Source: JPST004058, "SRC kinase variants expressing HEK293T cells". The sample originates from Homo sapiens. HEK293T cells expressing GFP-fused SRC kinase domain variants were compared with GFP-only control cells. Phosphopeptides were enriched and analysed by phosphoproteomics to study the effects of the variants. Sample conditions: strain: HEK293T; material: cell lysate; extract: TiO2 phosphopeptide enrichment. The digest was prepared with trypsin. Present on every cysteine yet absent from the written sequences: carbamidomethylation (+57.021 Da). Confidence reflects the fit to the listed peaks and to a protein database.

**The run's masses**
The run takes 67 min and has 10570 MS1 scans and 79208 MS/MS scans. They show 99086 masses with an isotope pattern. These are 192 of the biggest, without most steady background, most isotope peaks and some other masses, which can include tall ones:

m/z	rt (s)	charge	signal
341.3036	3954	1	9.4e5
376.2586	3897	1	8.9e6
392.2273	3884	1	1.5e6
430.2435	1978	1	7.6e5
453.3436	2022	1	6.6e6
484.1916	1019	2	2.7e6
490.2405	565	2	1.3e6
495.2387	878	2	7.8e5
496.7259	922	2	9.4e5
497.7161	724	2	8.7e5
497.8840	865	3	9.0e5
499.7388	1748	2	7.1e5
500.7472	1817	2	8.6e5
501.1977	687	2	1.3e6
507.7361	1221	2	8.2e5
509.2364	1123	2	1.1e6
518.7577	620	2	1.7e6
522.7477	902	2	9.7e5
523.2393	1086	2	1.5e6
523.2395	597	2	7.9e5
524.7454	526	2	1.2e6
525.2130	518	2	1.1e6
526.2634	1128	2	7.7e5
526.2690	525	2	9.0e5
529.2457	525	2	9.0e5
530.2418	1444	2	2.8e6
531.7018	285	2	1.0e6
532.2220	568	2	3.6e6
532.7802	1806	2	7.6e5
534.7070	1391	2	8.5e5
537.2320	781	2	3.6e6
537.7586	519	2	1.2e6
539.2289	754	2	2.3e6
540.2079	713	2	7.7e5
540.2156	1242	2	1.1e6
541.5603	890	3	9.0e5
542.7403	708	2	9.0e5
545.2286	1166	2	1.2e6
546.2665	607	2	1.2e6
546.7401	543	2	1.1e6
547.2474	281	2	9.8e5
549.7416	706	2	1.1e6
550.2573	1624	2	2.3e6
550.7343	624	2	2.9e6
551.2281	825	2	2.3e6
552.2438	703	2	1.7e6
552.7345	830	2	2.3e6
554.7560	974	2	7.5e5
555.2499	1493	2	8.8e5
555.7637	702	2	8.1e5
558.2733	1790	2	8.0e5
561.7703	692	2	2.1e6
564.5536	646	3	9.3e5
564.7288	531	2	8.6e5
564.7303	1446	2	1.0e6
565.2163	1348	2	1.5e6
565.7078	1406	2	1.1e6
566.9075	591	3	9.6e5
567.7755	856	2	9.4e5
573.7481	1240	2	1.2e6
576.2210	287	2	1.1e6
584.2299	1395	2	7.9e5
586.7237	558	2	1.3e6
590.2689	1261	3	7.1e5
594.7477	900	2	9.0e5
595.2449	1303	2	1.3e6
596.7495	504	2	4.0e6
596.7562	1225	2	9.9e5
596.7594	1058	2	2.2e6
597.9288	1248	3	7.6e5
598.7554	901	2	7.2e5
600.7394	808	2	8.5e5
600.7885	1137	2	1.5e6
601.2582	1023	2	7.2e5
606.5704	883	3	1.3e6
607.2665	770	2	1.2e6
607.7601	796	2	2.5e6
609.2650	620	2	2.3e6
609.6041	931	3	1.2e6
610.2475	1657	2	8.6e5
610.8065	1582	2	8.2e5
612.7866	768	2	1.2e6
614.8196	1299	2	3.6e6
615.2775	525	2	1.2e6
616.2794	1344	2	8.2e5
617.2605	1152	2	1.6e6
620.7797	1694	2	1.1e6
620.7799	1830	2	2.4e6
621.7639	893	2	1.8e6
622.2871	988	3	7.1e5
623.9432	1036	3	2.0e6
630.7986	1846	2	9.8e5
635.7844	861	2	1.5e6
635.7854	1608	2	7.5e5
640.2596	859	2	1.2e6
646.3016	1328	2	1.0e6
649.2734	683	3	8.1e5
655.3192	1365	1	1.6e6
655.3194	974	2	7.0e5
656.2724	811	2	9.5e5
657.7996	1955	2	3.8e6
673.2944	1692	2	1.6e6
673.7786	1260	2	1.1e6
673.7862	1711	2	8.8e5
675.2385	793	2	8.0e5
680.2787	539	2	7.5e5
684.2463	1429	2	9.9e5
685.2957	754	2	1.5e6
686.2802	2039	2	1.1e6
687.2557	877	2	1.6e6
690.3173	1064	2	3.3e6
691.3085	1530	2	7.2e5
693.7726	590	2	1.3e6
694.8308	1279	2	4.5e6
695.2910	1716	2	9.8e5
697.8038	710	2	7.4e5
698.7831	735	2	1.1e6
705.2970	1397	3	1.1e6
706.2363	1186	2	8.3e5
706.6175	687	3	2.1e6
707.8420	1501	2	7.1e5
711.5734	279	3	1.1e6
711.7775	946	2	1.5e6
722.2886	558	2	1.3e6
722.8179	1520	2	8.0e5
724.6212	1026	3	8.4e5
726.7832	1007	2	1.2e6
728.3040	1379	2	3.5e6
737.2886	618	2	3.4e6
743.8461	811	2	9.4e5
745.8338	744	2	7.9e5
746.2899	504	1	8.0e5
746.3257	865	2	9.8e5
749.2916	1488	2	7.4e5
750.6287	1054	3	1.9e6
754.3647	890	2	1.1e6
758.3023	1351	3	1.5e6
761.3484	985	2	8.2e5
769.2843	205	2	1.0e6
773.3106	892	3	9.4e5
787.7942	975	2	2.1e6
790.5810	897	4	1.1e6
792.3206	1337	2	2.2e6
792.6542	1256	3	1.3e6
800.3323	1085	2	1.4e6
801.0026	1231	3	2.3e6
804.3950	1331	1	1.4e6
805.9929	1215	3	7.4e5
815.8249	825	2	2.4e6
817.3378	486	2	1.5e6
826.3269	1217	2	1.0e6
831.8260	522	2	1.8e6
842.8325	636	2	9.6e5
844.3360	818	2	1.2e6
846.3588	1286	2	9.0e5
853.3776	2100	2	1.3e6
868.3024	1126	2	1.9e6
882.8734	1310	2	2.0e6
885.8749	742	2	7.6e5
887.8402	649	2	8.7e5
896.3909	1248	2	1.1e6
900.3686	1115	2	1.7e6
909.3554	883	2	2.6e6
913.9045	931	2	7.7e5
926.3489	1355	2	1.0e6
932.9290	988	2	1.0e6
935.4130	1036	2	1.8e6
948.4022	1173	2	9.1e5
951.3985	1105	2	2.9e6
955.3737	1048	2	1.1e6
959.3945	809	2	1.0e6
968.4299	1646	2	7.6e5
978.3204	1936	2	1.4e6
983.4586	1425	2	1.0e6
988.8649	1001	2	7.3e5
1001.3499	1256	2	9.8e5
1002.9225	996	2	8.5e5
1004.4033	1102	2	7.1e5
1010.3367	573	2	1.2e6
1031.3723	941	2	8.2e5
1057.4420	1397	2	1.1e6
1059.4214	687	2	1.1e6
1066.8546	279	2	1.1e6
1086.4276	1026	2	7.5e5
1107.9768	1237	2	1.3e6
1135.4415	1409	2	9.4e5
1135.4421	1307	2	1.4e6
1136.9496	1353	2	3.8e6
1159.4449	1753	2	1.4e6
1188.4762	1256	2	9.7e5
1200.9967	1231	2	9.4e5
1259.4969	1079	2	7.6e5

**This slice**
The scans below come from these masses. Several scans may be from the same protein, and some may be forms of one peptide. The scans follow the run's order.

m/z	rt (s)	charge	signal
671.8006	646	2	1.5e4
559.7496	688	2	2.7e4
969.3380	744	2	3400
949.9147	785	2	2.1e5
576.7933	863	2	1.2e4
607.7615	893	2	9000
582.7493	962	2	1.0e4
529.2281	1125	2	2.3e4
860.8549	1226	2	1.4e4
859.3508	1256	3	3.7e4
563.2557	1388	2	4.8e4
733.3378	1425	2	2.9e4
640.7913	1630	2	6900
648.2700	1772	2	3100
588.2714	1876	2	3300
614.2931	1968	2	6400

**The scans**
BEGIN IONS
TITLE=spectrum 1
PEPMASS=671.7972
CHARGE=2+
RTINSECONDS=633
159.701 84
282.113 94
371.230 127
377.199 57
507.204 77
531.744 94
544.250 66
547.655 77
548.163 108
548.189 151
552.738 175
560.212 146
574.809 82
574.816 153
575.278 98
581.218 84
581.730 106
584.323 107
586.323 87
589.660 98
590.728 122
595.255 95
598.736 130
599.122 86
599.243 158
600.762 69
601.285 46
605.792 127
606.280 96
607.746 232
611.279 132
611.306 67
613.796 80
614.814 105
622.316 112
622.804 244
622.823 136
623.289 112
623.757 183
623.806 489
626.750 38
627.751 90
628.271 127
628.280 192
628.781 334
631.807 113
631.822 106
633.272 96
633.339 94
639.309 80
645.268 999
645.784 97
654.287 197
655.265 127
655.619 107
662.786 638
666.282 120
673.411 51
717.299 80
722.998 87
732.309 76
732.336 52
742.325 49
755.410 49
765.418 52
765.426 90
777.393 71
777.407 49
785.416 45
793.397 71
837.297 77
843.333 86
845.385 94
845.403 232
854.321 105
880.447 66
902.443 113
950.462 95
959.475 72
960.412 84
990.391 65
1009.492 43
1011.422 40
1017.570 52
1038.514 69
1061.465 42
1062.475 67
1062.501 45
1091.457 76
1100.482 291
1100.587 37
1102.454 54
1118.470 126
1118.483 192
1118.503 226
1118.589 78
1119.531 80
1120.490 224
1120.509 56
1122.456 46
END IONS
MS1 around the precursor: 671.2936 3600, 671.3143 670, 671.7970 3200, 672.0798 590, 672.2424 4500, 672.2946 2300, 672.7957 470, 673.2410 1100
Sequence: SHGTDLY(+79.97)RGEK (confidence 0.99)
Fragment ions: 732.31 y(5), 845.39 y(6), 960.41 y(7), 1061.47 y(8), 1118.48 y(9), 628.28 y(10)++, 611.28 b(6), 854.32 b(7), 598.74 b(10)++, 1100.48 y(9)-H2O, 622.80 precursor-H3PO4++, 662.79 precursor-H2O++, 599.24 b(10)++ iso1

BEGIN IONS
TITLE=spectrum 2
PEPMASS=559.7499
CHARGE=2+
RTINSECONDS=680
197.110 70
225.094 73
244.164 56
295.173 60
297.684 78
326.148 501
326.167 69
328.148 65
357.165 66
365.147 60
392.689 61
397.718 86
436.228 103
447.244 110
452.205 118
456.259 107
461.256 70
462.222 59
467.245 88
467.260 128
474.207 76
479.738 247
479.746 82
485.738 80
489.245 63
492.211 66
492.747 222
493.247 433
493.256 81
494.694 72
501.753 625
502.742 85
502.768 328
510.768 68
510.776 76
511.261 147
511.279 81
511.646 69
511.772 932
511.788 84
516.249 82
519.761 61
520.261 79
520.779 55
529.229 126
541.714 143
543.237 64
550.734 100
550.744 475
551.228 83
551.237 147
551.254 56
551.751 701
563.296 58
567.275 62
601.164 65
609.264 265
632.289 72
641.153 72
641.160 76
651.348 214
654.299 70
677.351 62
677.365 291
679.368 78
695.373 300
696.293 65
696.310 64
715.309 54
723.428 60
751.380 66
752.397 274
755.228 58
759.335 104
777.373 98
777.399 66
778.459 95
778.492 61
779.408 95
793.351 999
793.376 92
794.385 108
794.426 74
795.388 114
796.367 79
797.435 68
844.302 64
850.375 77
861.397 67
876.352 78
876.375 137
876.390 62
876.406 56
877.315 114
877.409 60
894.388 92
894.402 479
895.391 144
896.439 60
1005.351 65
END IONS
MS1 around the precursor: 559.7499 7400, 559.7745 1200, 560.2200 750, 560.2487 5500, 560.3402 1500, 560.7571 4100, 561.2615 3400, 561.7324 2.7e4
Sequence: SHTPSPTS(+79.97)PK (confidence 0.85); SHTPSPT(+79.97)SPK (confidence 0.10)
Fragment ions (first sequence): 244.16 y(2), 609.26 y(5), 696.29 y(6), 793.35 y(7), 894.40 y(8), 225.09 b(2), 326.15 b(3), 511.28 y(5)-H3PO4, 695.37 y(7)-H3PO4, 876.39 y(8)-H2O, 467.25 y(9)-H3PO4++, 492.21 b(5)-H2O, 510.77 precursor-H3PO4++, 550.74 precursor-H2O++, 551.24 precursor-NH3++

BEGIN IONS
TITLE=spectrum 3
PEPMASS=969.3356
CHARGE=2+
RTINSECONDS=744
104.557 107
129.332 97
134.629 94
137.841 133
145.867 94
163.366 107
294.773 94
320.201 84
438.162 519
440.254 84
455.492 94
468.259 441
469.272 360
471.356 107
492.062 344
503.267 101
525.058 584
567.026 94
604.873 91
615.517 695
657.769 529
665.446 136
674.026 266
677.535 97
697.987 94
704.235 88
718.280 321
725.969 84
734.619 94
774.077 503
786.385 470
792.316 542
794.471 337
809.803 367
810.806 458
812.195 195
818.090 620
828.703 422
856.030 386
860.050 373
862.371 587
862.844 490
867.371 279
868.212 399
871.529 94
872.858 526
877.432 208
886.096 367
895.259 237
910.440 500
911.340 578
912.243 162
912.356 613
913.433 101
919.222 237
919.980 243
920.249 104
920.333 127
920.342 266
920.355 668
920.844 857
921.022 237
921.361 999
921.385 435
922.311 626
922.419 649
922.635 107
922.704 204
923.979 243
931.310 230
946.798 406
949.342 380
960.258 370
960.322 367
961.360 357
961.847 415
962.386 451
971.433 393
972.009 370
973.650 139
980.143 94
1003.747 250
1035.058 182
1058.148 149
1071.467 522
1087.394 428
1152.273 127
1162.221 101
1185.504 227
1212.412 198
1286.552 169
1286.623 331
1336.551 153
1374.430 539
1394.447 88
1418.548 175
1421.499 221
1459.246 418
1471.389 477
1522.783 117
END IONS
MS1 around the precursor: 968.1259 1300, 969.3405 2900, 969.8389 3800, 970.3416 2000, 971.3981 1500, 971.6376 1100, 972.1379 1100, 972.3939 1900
Sequence: S(+79.97)TS(+79.97)SETDCNDNVPSHK (confidence 0.35); S(+79.97)TSS(+79.97)ETDCNDNVPSHK (confidence 0.30); S(+79.97)T(+79.97)SSETDCNDNVPSHK (confidence 0.20)
Fragment ions (first sequence): 468.26 y(4), 910.44 y(8), 1185.50 y(10), 1286.55 y(11), 868.21 b(7), 920.36 precursor-H3PO4++

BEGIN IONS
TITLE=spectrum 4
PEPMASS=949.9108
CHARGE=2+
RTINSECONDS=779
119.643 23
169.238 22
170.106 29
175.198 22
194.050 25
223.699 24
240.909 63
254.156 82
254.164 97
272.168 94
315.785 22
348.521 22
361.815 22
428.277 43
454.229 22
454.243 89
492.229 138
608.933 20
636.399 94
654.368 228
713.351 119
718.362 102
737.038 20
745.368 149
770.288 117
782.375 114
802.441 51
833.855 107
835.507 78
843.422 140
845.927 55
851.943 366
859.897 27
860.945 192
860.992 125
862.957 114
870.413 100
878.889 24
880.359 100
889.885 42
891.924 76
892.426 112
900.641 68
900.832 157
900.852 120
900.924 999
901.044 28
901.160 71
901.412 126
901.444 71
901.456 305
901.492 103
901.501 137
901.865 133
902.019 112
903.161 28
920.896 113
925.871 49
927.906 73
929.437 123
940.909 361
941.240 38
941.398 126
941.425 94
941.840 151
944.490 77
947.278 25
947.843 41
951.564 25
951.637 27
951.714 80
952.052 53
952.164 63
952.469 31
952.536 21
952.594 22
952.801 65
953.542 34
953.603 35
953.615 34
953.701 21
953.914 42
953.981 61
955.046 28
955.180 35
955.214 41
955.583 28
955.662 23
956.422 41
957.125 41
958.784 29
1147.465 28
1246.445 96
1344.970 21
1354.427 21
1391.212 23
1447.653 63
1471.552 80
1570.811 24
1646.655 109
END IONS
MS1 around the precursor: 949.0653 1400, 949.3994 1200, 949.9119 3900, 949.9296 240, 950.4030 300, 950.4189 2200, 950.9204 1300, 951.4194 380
Sequence: RPAEATSS(+79.97)PTS(+79.97)PERPR (confidence 0.75); RPAEATSS(+79.97)PT(+79.97)SPERPR (confidence 0.05)
Fragment ions (first sequence): 272.17 y(2), 428.28 y(3), 654.37 y(5), 254.16 b(2), 454.24 b(4), 713.35 b(7), 880.36 b(8), 1471.55 b(13), 782.38 b(8)-H3PO4, 1147.47 b(11)-H3PO4, 900.92 precursor-H3PO4++, 940.91 precursor-H2O++, 941.40 precursor-NH3++

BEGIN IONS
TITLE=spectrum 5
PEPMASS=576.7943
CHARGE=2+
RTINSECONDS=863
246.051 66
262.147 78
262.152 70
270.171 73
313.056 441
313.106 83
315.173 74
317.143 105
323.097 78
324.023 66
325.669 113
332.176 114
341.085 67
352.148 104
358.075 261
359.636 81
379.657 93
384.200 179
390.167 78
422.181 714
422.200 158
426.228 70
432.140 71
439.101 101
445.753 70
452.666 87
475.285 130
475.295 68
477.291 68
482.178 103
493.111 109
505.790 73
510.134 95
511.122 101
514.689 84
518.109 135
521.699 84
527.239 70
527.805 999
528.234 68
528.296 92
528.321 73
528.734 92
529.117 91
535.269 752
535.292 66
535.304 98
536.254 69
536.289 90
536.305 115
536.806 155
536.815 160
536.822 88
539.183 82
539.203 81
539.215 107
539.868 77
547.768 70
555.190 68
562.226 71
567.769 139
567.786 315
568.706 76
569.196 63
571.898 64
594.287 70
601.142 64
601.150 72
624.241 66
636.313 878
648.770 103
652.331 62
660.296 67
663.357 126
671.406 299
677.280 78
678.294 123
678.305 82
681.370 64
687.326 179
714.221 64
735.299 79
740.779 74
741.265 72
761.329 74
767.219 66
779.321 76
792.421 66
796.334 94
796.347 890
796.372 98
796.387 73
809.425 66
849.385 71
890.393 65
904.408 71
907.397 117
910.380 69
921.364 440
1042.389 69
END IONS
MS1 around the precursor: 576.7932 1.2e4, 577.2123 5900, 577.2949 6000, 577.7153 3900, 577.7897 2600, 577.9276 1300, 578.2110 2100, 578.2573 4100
Sequence: RGTS(+79.97)PVTQVK (confidence 0.95)
Fragment ions: 475.29 y(4), 671.41 y(6), 315.17 b(3), 482.18 b(4), 678.29 b(6), 907.40 b(8), 384.20 b(4)-H3PO4, 681.37 b(7)-H3PO4, 761.33 b(7)-H2O, 809.43 b(8)-H3PO4, 527.81 precursor-H3PO4++, 567.79 precursor-H2O++

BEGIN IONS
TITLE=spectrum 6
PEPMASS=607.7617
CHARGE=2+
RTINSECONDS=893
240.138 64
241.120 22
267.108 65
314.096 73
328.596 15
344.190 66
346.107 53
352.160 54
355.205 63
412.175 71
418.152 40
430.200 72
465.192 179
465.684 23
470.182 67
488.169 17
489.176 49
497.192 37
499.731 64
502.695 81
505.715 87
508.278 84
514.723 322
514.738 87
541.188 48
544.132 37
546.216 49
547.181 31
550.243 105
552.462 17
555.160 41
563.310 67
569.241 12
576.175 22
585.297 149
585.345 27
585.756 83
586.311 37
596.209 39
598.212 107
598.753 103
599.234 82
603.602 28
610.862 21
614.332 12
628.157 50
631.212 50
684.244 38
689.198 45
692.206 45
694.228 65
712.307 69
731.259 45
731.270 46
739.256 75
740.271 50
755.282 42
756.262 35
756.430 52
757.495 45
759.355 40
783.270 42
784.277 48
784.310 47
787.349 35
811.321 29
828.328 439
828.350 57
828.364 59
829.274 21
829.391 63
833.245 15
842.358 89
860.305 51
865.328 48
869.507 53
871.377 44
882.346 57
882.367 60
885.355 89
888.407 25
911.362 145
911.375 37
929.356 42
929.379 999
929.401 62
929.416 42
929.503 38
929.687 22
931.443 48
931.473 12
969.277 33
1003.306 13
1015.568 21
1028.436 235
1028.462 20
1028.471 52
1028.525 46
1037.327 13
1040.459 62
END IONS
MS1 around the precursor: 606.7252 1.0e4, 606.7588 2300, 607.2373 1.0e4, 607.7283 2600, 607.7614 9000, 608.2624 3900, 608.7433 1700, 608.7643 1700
Sequence: DAVTY(+79.97)TEHAK (confidence 0.95)
Fragment ions: 355.21 y(3), 585.30 y(5), 828.33 y(6), 929.38 y(7), 465.19 y(7)++, 1028.44 y(8), 514.72 y(8)++, 550.24 y(9)++, 731.27 b(6), 860.31 b(7), 911.36 y(7)-H2O, 505.72 y(8)-H2O++, 598.75 precursor-H2O++, 599.23 precursor-NH3++, 267.11 internal EH

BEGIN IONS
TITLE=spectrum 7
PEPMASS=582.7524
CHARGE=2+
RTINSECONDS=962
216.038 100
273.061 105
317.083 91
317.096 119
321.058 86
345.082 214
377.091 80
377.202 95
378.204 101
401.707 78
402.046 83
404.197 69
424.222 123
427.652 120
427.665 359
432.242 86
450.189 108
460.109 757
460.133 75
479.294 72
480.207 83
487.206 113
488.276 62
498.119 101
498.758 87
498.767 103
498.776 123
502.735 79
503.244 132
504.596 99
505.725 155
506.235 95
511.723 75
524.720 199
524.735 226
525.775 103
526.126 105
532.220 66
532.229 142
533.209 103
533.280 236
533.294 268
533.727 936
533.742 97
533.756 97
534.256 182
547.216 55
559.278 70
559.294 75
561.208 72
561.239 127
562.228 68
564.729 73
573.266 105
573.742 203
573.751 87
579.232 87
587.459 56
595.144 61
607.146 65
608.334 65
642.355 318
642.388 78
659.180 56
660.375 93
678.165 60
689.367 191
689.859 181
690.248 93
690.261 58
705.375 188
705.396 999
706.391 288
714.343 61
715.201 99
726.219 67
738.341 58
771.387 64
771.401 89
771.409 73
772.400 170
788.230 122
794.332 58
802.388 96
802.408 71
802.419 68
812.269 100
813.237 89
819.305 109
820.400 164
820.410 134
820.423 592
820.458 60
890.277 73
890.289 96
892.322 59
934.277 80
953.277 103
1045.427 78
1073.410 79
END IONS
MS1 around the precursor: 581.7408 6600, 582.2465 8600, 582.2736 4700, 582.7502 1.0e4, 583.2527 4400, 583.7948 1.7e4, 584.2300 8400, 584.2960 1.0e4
Sequence: TY(+79.97)DPEGFKK (confidence 0.99)
Fragment ions: 479.29 y(4), 608.33 y(5), 705.40 y(6), 820.42 y(7), 532.23 y(8)++, 345.08 b(2), 460.11 b(3), 890.29 b(7), 802.41 y(7)-H2O, 401.71 y(7)-H2O++, 1045.43 y(8)-H2O, 317.10 a(2), 533.76 precursor-H3PO4++, 573.75 precursor-H2O++

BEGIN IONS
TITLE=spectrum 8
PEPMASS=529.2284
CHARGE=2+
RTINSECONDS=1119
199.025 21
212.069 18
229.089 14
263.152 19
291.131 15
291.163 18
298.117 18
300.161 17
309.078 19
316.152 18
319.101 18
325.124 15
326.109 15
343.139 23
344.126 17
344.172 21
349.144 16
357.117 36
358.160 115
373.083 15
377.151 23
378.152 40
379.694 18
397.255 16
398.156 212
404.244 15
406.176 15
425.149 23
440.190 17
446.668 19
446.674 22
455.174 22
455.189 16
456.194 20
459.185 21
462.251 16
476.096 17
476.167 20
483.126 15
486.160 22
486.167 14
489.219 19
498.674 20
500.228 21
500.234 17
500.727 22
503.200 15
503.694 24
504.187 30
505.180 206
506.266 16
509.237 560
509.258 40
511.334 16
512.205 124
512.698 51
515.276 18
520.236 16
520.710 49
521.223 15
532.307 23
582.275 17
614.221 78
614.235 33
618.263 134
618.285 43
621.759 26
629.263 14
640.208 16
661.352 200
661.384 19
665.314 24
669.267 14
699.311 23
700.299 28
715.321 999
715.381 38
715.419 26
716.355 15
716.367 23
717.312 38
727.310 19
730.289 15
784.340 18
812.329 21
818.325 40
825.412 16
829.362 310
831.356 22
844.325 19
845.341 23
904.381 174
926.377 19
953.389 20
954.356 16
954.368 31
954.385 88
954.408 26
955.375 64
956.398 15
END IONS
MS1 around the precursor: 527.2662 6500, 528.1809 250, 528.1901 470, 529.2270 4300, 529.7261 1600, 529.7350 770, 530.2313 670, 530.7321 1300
Sequence: NNNPLY(+79.97)SR (confidence 0.99)
Fragment ions: 505.18 y(3), 618.26 y(4), 715.32 y(5), 358.16 y(5)++, 829.36 y(6), 229.09 b(2), 343.14 b(3), 440.19 b(4), 812.33 y(6)-NH3, 406.18 y(6)-H2O++, 926.38 y(7)-NH3, 212.07 b(2)-NH3, 325.12 b(3)-H2O, 326.11 b(3)-NH3, 520.71 precursor-NH3++

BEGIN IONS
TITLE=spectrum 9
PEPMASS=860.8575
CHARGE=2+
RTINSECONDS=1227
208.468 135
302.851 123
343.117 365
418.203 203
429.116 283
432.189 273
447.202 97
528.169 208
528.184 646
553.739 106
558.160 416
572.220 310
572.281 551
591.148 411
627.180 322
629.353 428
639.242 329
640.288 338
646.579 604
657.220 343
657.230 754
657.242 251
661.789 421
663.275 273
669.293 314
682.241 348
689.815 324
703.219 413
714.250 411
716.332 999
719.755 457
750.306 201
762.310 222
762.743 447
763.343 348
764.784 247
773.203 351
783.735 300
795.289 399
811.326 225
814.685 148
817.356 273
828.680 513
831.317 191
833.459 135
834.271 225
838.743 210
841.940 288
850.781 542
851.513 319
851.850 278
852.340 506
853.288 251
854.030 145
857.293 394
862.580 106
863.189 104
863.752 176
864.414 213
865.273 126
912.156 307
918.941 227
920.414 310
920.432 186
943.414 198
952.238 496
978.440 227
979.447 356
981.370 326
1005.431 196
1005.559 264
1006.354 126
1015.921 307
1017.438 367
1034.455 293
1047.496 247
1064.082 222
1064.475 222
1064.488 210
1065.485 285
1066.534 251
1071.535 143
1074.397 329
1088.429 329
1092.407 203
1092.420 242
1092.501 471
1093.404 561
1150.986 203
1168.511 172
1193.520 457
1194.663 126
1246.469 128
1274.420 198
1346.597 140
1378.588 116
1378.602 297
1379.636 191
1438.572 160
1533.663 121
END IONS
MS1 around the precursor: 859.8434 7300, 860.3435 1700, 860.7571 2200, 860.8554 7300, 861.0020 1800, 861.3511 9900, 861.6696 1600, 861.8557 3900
Sequence: VY(+79.97)GQESGGFSGPGENR (confidence 0.99)
Fragment ions: 418.20 y(3), 572.28 y(5), 716.33 y(7), 920.41 y(9), 1064.48 y(11), 1193.52 y(12), 1378.60 y(14), 689.82 y(14)++, 811.33 y(15)++, 528.18 b(4), 657.23 b(5), 1092.41 b(10), 1246.47 b(12), 1074.40 b(10)-H2O, 851.85 precursor-H2O++, 852.34 precursor-NH3++, 429.12 internal Y(+79.97)GQ, 558.16 internal Y(+79.97)GQE, 1065.49 y(11) iso1

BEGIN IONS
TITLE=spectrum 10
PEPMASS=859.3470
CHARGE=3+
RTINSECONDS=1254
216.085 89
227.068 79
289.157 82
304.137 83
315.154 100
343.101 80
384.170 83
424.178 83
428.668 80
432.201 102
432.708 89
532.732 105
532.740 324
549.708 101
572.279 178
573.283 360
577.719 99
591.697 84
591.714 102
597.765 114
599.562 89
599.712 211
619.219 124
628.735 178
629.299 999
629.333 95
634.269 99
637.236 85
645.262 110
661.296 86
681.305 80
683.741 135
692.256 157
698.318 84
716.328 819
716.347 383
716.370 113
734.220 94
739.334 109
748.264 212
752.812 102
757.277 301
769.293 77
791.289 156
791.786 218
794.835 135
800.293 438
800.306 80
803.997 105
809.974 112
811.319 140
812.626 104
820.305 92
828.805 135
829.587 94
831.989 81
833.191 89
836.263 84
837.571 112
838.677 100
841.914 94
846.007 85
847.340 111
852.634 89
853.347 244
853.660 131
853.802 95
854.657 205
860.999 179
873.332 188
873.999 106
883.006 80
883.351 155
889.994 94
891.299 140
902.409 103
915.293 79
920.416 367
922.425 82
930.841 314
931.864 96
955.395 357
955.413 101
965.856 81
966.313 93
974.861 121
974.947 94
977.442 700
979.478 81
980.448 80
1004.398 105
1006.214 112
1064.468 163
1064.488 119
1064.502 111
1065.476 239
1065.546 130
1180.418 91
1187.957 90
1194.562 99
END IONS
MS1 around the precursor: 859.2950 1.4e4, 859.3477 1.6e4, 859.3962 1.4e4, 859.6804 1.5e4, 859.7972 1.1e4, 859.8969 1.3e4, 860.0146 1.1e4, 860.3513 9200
Relative to scan 9, the neutral mass is about 855.32 Da heavier. Shared peaks include scan 9's y(5), y(7), y(9), y(11) and y(15)++.
Sequence: QDHPSSM(+15.99)GVY(+79.97)GQESGGFSGPGENR (confidence 0.99)
Fragment ions: 289.16 y(2), 572.28 y(5), 629.30 y(6), 315.15 y(6)++, 716.33 y(7), 432.20 y(8)++, 920.42 y(9), 977.44 y(10), 1064.47 y(11), 532.74 y(11)++, 661.30 y(13)++, 811.32 y(15)++, 428.67 b(8)++, 955.40 b(9), 599.71 b(10)++, 692.26 b(12)++, 800.29 b(14)++, 828.81 b(15)++, 930.84 b(17)++, 698.32 y(7)-H2O, 902.41 y(9)-H2O, 227.07 b(2)-NH3, 634.27 b(6)-H2O, 1180.42 b(10)-H2O, 619.22 b(11)-H2O++, 683.74 b(12)-NH3++, 748.26 b(13)-NH3++, 791.29 b(14)-H2O++, 791.79 b(14)-NH3++, 820.31 b(15)-NH3++, 965.86 b(18)-NH3++, 853.35 precursor-H2O+++, 853.66 precursor-NH3+++

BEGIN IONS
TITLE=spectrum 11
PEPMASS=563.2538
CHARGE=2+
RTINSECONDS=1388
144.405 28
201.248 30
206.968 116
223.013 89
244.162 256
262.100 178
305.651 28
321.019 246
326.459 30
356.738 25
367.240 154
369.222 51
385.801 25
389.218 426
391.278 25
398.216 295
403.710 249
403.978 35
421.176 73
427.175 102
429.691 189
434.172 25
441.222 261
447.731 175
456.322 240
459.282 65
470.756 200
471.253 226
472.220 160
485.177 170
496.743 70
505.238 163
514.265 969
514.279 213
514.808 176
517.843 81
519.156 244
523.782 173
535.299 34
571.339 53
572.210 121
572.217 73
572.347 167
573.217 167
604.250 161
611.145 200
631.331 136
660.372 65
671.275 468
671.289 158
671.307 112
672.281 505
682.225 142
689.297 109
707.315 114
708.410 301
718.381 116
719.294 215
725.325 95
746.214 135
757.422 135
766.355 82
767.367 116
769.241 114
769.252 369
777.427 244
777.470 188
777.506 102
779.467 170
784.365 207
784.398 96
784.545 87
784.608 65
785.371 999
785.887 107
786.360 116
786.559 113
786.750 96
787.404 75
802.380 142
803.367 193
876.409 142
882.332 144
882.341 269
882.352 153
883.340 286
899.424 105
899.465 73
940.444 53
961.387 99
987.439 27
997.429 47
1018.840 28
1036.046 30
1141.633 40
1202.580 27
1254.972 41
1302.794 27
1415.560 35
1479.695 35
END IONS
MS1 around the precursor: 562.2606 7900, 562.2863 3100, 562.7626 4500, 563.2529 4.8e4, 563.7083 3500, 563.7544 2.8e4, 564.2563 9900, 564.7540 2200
Sequence: SYS(+79.97)HDVLPK (confidence 0.70); S(+79.97)YSHDVLPK (confidence 0.30)
Fragment ions (first sequence): 244.16 y(2), 456.32 y(4), 571.34 y(5), 708.41 y(6), 769.25 b(6), 882.34 b(7), 777.43 y(7)-H3PO4, 389.22 y(7)-H3PO4++, 429.69 y(7)-NH3++, 470.76 y(8)-H3PO4++, 572.21 b(5)-H3PO4, 671.28 b(6)-H3PO4, 784.37 b(7)-H3PO4, 961.39 b(8)-H2O, 514.27 precursor-H3PO4++, 519.16 internal S(+79.97)HDV, 471.25 y(8)-H3PO4++ iso1, 883.34 b(7) iso1

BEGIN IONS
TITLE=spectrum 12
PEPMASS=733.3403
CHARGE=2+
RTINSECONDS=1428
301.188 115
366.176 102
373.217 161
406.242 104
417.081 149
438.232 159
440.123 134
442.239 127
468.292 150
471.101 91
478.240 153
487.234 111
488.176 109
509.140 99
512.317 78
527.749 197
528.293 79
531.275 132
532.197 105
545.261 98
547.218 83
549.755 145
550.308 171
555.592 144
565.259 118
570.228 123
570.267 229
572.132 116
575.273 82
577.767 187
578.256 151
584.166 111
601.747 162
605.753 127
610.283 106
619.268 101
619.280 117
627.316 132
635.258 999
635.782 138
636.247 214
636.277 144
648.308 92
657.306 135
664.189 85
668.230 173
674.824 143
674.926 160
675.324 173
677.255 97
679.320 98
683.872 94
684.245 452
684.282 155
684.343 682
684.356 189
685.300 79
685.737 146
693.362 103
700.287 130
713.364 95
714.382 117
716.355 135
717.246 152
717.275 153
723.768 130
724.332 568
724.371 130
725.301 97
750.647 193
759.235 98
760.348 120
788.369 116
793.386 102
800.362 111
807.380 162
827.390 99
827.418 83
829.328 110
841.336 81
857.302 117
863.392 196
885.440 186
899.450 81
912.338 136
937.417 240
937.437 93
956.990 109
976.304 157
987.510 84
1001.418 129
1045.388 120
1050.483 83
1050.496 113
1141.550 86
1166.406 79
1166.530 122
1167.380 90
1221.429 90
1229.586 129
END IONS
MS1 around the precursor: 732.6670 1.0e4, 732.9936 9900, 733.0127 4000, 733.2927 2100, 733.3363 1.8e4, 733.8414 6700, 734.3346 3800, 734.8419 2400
Sequence: SAGEALGSSGT(+79.97)PPVR (confidence 0.55); SAGEALGS(+79.97)SGTPPVR (confidence 0.20); SAGEALGSS(+79.97)GTPPVR (confidence 0.15)
Fragment ions (first sequence): 468.29 y(4), 937.42 y(9), 1050.50 y(10), 760.35 b(9), 684.34 precursor-H3PO4++, 724.33 precursor-H2O++

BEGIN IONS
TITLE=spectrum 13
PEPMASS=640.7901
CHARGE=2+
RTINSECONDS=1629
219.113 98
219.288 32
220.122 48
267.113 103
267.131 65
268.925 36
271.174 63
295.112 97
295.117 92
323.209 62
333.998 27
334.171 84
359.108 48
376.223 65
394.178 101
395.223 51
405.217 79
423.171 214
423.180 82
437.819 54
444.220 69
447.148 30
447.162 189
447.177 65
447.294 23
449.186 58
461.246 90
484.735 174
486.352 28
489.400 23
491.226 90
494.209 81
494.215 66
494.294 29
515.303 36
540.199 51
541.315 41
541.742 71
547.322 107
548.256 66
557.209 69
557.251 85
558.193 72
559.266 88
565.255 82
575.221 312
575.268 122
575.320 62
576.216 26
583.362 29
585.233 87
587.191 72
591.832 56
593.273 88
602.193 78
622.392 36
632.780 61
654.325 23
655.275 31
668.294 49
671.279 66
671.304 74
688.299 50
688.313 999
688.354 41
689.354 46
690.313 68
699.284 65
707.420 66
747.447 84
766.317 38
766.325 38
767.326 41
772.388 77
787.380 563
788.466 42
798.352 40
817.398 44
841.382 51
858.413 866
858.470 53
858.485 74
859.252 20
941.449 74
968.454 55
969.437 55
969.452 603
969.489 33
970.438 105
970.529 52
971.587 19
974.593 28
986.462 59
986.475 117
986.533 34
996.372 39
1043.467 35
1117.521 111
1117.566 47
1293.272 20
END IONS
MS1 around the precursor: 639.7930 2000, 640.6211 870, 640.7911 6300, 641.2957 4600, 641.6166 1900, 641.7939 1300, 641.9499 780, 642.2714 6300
Sequence: YMQAVIQY(+79.97)GK (confidence 0.99)
Fragment ions: 447.16 y(3), 575.22 y(4), 688.31 y(5), 787.38 y(6), 858.41 y(7), 986.48 y(8), 1117.52 y(9), 559.27 y(9)++, 295.11 b(2), 423.17 b(3), 494.21 b(4), 593.27 b(5), 558.19 y(4)-NH3, 671.28 y(5)-NH3, 841.38 y(7)-NH3, 969.44 y(8)-NH3, 575.27 b(5)-H2O, 688.35 b(6)-H2O, 817.40 b(7)-NH3, 267.11 a(2)

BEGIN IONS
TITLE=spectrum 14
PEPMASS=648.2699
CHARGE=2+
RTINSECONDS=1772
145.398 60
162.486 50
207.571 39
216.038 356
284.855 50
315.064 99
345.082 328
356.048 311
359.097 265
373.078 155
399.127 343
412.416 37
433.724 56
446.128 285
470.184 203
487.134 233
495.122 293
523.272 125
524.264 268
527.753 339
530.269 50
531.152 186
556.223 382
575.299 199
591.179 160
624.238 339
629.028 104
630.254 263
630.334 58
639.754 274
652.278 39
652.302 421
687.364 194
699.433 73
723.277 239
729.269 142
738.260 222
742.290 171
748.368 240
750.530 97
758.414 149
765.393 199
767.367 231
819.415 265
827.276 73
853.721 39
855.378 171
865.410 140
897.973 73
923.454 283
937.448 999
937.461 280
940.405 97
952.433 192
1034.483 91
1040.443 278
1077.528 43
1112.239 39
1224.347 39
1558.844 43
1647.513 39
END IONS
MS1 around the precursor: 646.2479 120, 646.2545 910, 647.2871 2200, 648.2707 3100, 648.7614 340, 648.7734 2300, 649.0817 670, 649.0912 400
Sequence: Y(+79.97)ESALENFSR (confidence 0.90)
Fragment ions: 523.27 y(4), 652.30 y(5), 765.39 y(6), 923.45 y(8), 373.08 b(2), 531.15 b(4), 748.37 y(6)-NH3, 819.42 y(7)-NH3, 1034.48 y(9)-H2O, 216.04 a(1), 345.08 a(2), 639.75 precursor-NH3++

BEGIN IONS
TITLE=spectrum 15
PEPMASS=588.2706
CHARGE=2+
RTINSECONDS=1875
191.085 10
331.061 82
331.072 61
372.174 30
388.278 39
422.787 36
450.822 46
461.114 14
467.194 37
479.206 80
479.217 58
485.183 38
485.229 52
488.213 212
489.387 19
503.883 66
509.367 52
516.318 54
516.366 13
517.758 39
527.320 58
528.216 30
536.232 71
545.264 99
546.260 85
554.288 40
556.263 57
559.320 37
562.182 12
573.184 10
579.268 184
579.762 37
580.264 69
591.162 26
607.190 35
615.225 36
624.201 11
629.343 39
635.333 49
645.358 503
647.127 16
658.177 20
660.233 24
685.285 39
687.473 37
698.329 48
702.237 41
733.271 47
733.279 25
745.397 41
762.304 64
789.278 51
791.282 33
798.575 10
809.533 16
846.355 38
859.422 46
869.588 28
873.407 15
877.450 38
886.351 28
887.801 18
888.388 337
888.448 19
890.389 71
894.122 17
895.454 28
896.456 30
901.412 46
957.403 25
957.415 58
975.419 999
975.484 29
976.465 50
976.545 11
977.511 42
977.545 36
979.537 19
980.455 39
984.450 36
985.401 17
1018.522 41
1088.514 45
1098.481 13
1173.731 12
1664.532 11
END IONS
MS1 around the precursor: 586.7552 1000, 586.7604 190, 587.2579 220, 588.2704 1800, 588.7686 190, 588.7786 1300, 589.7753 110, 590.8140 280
Sequence: SLSY(+79.97)EELVR (confidence 0.99)
Fragment ions: 516.32 y(4), 645.36 y(5), 888.39 y(6), 975.42 y(7), 488.21 y(7)++, 1088.51 y(8), 660.23 b(5), 789.28 b(6), 957.40 y(7)-H2O, 479.21 y(7)-H2O++, 536.23 y(8)-NH3++, 579.27 precursor-H2O++, 579.76 precursor-NH3++, 331.07 internal SY(+79.97)

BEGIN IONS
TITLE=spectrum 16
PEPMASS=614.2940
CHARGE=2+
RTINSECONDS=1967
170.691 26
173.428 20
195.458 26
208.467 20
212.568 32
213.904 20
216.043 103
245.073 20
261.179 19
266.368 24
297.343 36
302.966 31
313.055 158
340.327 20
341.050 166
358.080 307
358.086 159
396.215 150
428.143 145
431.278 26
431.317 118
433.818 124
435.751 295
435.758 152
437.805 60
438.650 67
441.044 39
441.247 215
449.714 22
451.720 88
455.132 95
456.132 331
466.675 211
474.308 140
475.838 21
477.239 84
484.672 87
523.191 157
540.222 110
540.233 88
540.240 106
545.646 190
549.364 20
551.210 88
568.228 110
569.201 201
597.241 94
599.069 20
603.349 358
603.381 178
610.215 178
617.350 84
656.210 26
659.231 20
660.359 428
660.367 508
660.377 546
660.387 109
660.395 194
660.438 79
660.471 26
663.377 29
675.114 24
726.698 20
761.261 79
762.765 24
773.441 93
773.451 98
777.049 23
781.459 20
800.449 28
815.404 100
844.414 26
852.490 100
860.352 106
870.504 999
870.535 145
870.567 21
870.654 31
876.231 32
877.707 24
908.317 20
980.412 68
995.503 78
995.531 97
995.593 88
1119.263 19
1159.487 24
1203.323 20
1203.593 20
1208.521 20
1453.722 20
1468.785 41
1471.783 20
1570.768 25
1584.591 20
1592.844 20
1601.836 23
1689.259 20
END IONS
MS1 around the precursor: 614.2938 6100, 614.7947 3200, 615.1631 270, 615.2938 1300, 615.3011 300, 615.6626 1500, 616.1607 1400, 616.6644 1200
Sequence: Y(+79.97)NPIGESVLR (confidence 0.98)
Fragment ions: 474.31 y(4), 603.35 y(5), 660.37 y(6), 773.45 y(7), 870.50 y(8), 435.76 y(8)++, 358.08 b(2), 455.13 b(3), 852.49 y(8)-H2O, 341.05 b(2)-NH3, 216.04 a(1)

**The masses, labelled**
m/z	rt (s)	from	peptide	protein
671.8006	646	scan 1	SHGTDLY(+79.97)RGEK	CIR1
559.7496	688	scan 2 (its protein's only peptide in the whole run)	SHTPSPTS(+79.97)PK (site uncertain)	CAP2 (rests on one peptide)
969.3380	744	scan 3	S(+79.97)TS(+79.97)SETDCNDNVPSHK (site uncertain)	GAB1 (or a close relative)
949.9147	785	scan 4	RPAEATSS(+79.97)PTS(+79.97)PERPR (uncertain)	MMTAG2, if the peptide is right
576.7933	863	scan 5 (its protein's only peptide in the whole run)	RGTS(+79.97)PVTQVK	SOX6 (rests on one peptide)
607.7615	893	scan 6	DAVTY(+79.97)TEHAK	H4C1
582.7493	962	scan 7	TY(+79.97)DPEGFKK	NUDT10 (or a close relative)
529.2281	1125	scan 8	NNNPLY(+79.97)SR	NCAPH2
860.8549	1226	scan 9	VY(+79.97)GQESGGFSGPGENR	EWSR1
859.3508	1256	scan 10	QDHPSSM(+15.99)GVY(+79.97)GQESGGFSGPGENR	EWSR1
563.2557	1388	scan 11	SYS(+79.97)HDVLPK (site uncertain)	GAB1 (or a close relative)
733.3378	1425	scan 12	SAGEALGSSGT(+79.97)PPVR (site uncertain)	MRTFA
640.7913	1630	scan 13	YMQAVIQY(+79.97)GK	FKBP5
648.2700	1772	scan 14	Y(+79.97)ESALENFSR	CEP192
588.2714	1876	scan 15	SLSY(+79.97)EELVR	NCAPH2
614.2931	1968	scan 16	Y(+79.97)NPIGESVLR	AMPD2

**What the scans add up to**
- Scans 3 and 11: 2 peptides of Isoform 2 of GRB2-associated-binding protein 1 (GAB1, Q13480-2). These scans cover residues 206-221 and 264-272 of its 724 residues. Each could also come from a close relative.
- Scans 8 and 15: 2 peptides of Condensin-2 complex subunit H2 (NCAPH2, Q6IBW4). These scans cover residues 161-168 and 464-472 of its 605 residues.
- Scans 9 and 10: 2 peptides of RNA-binding protein EWS (EWSR1, Q01844). These scans cover residues 269-292 of its 656 residues.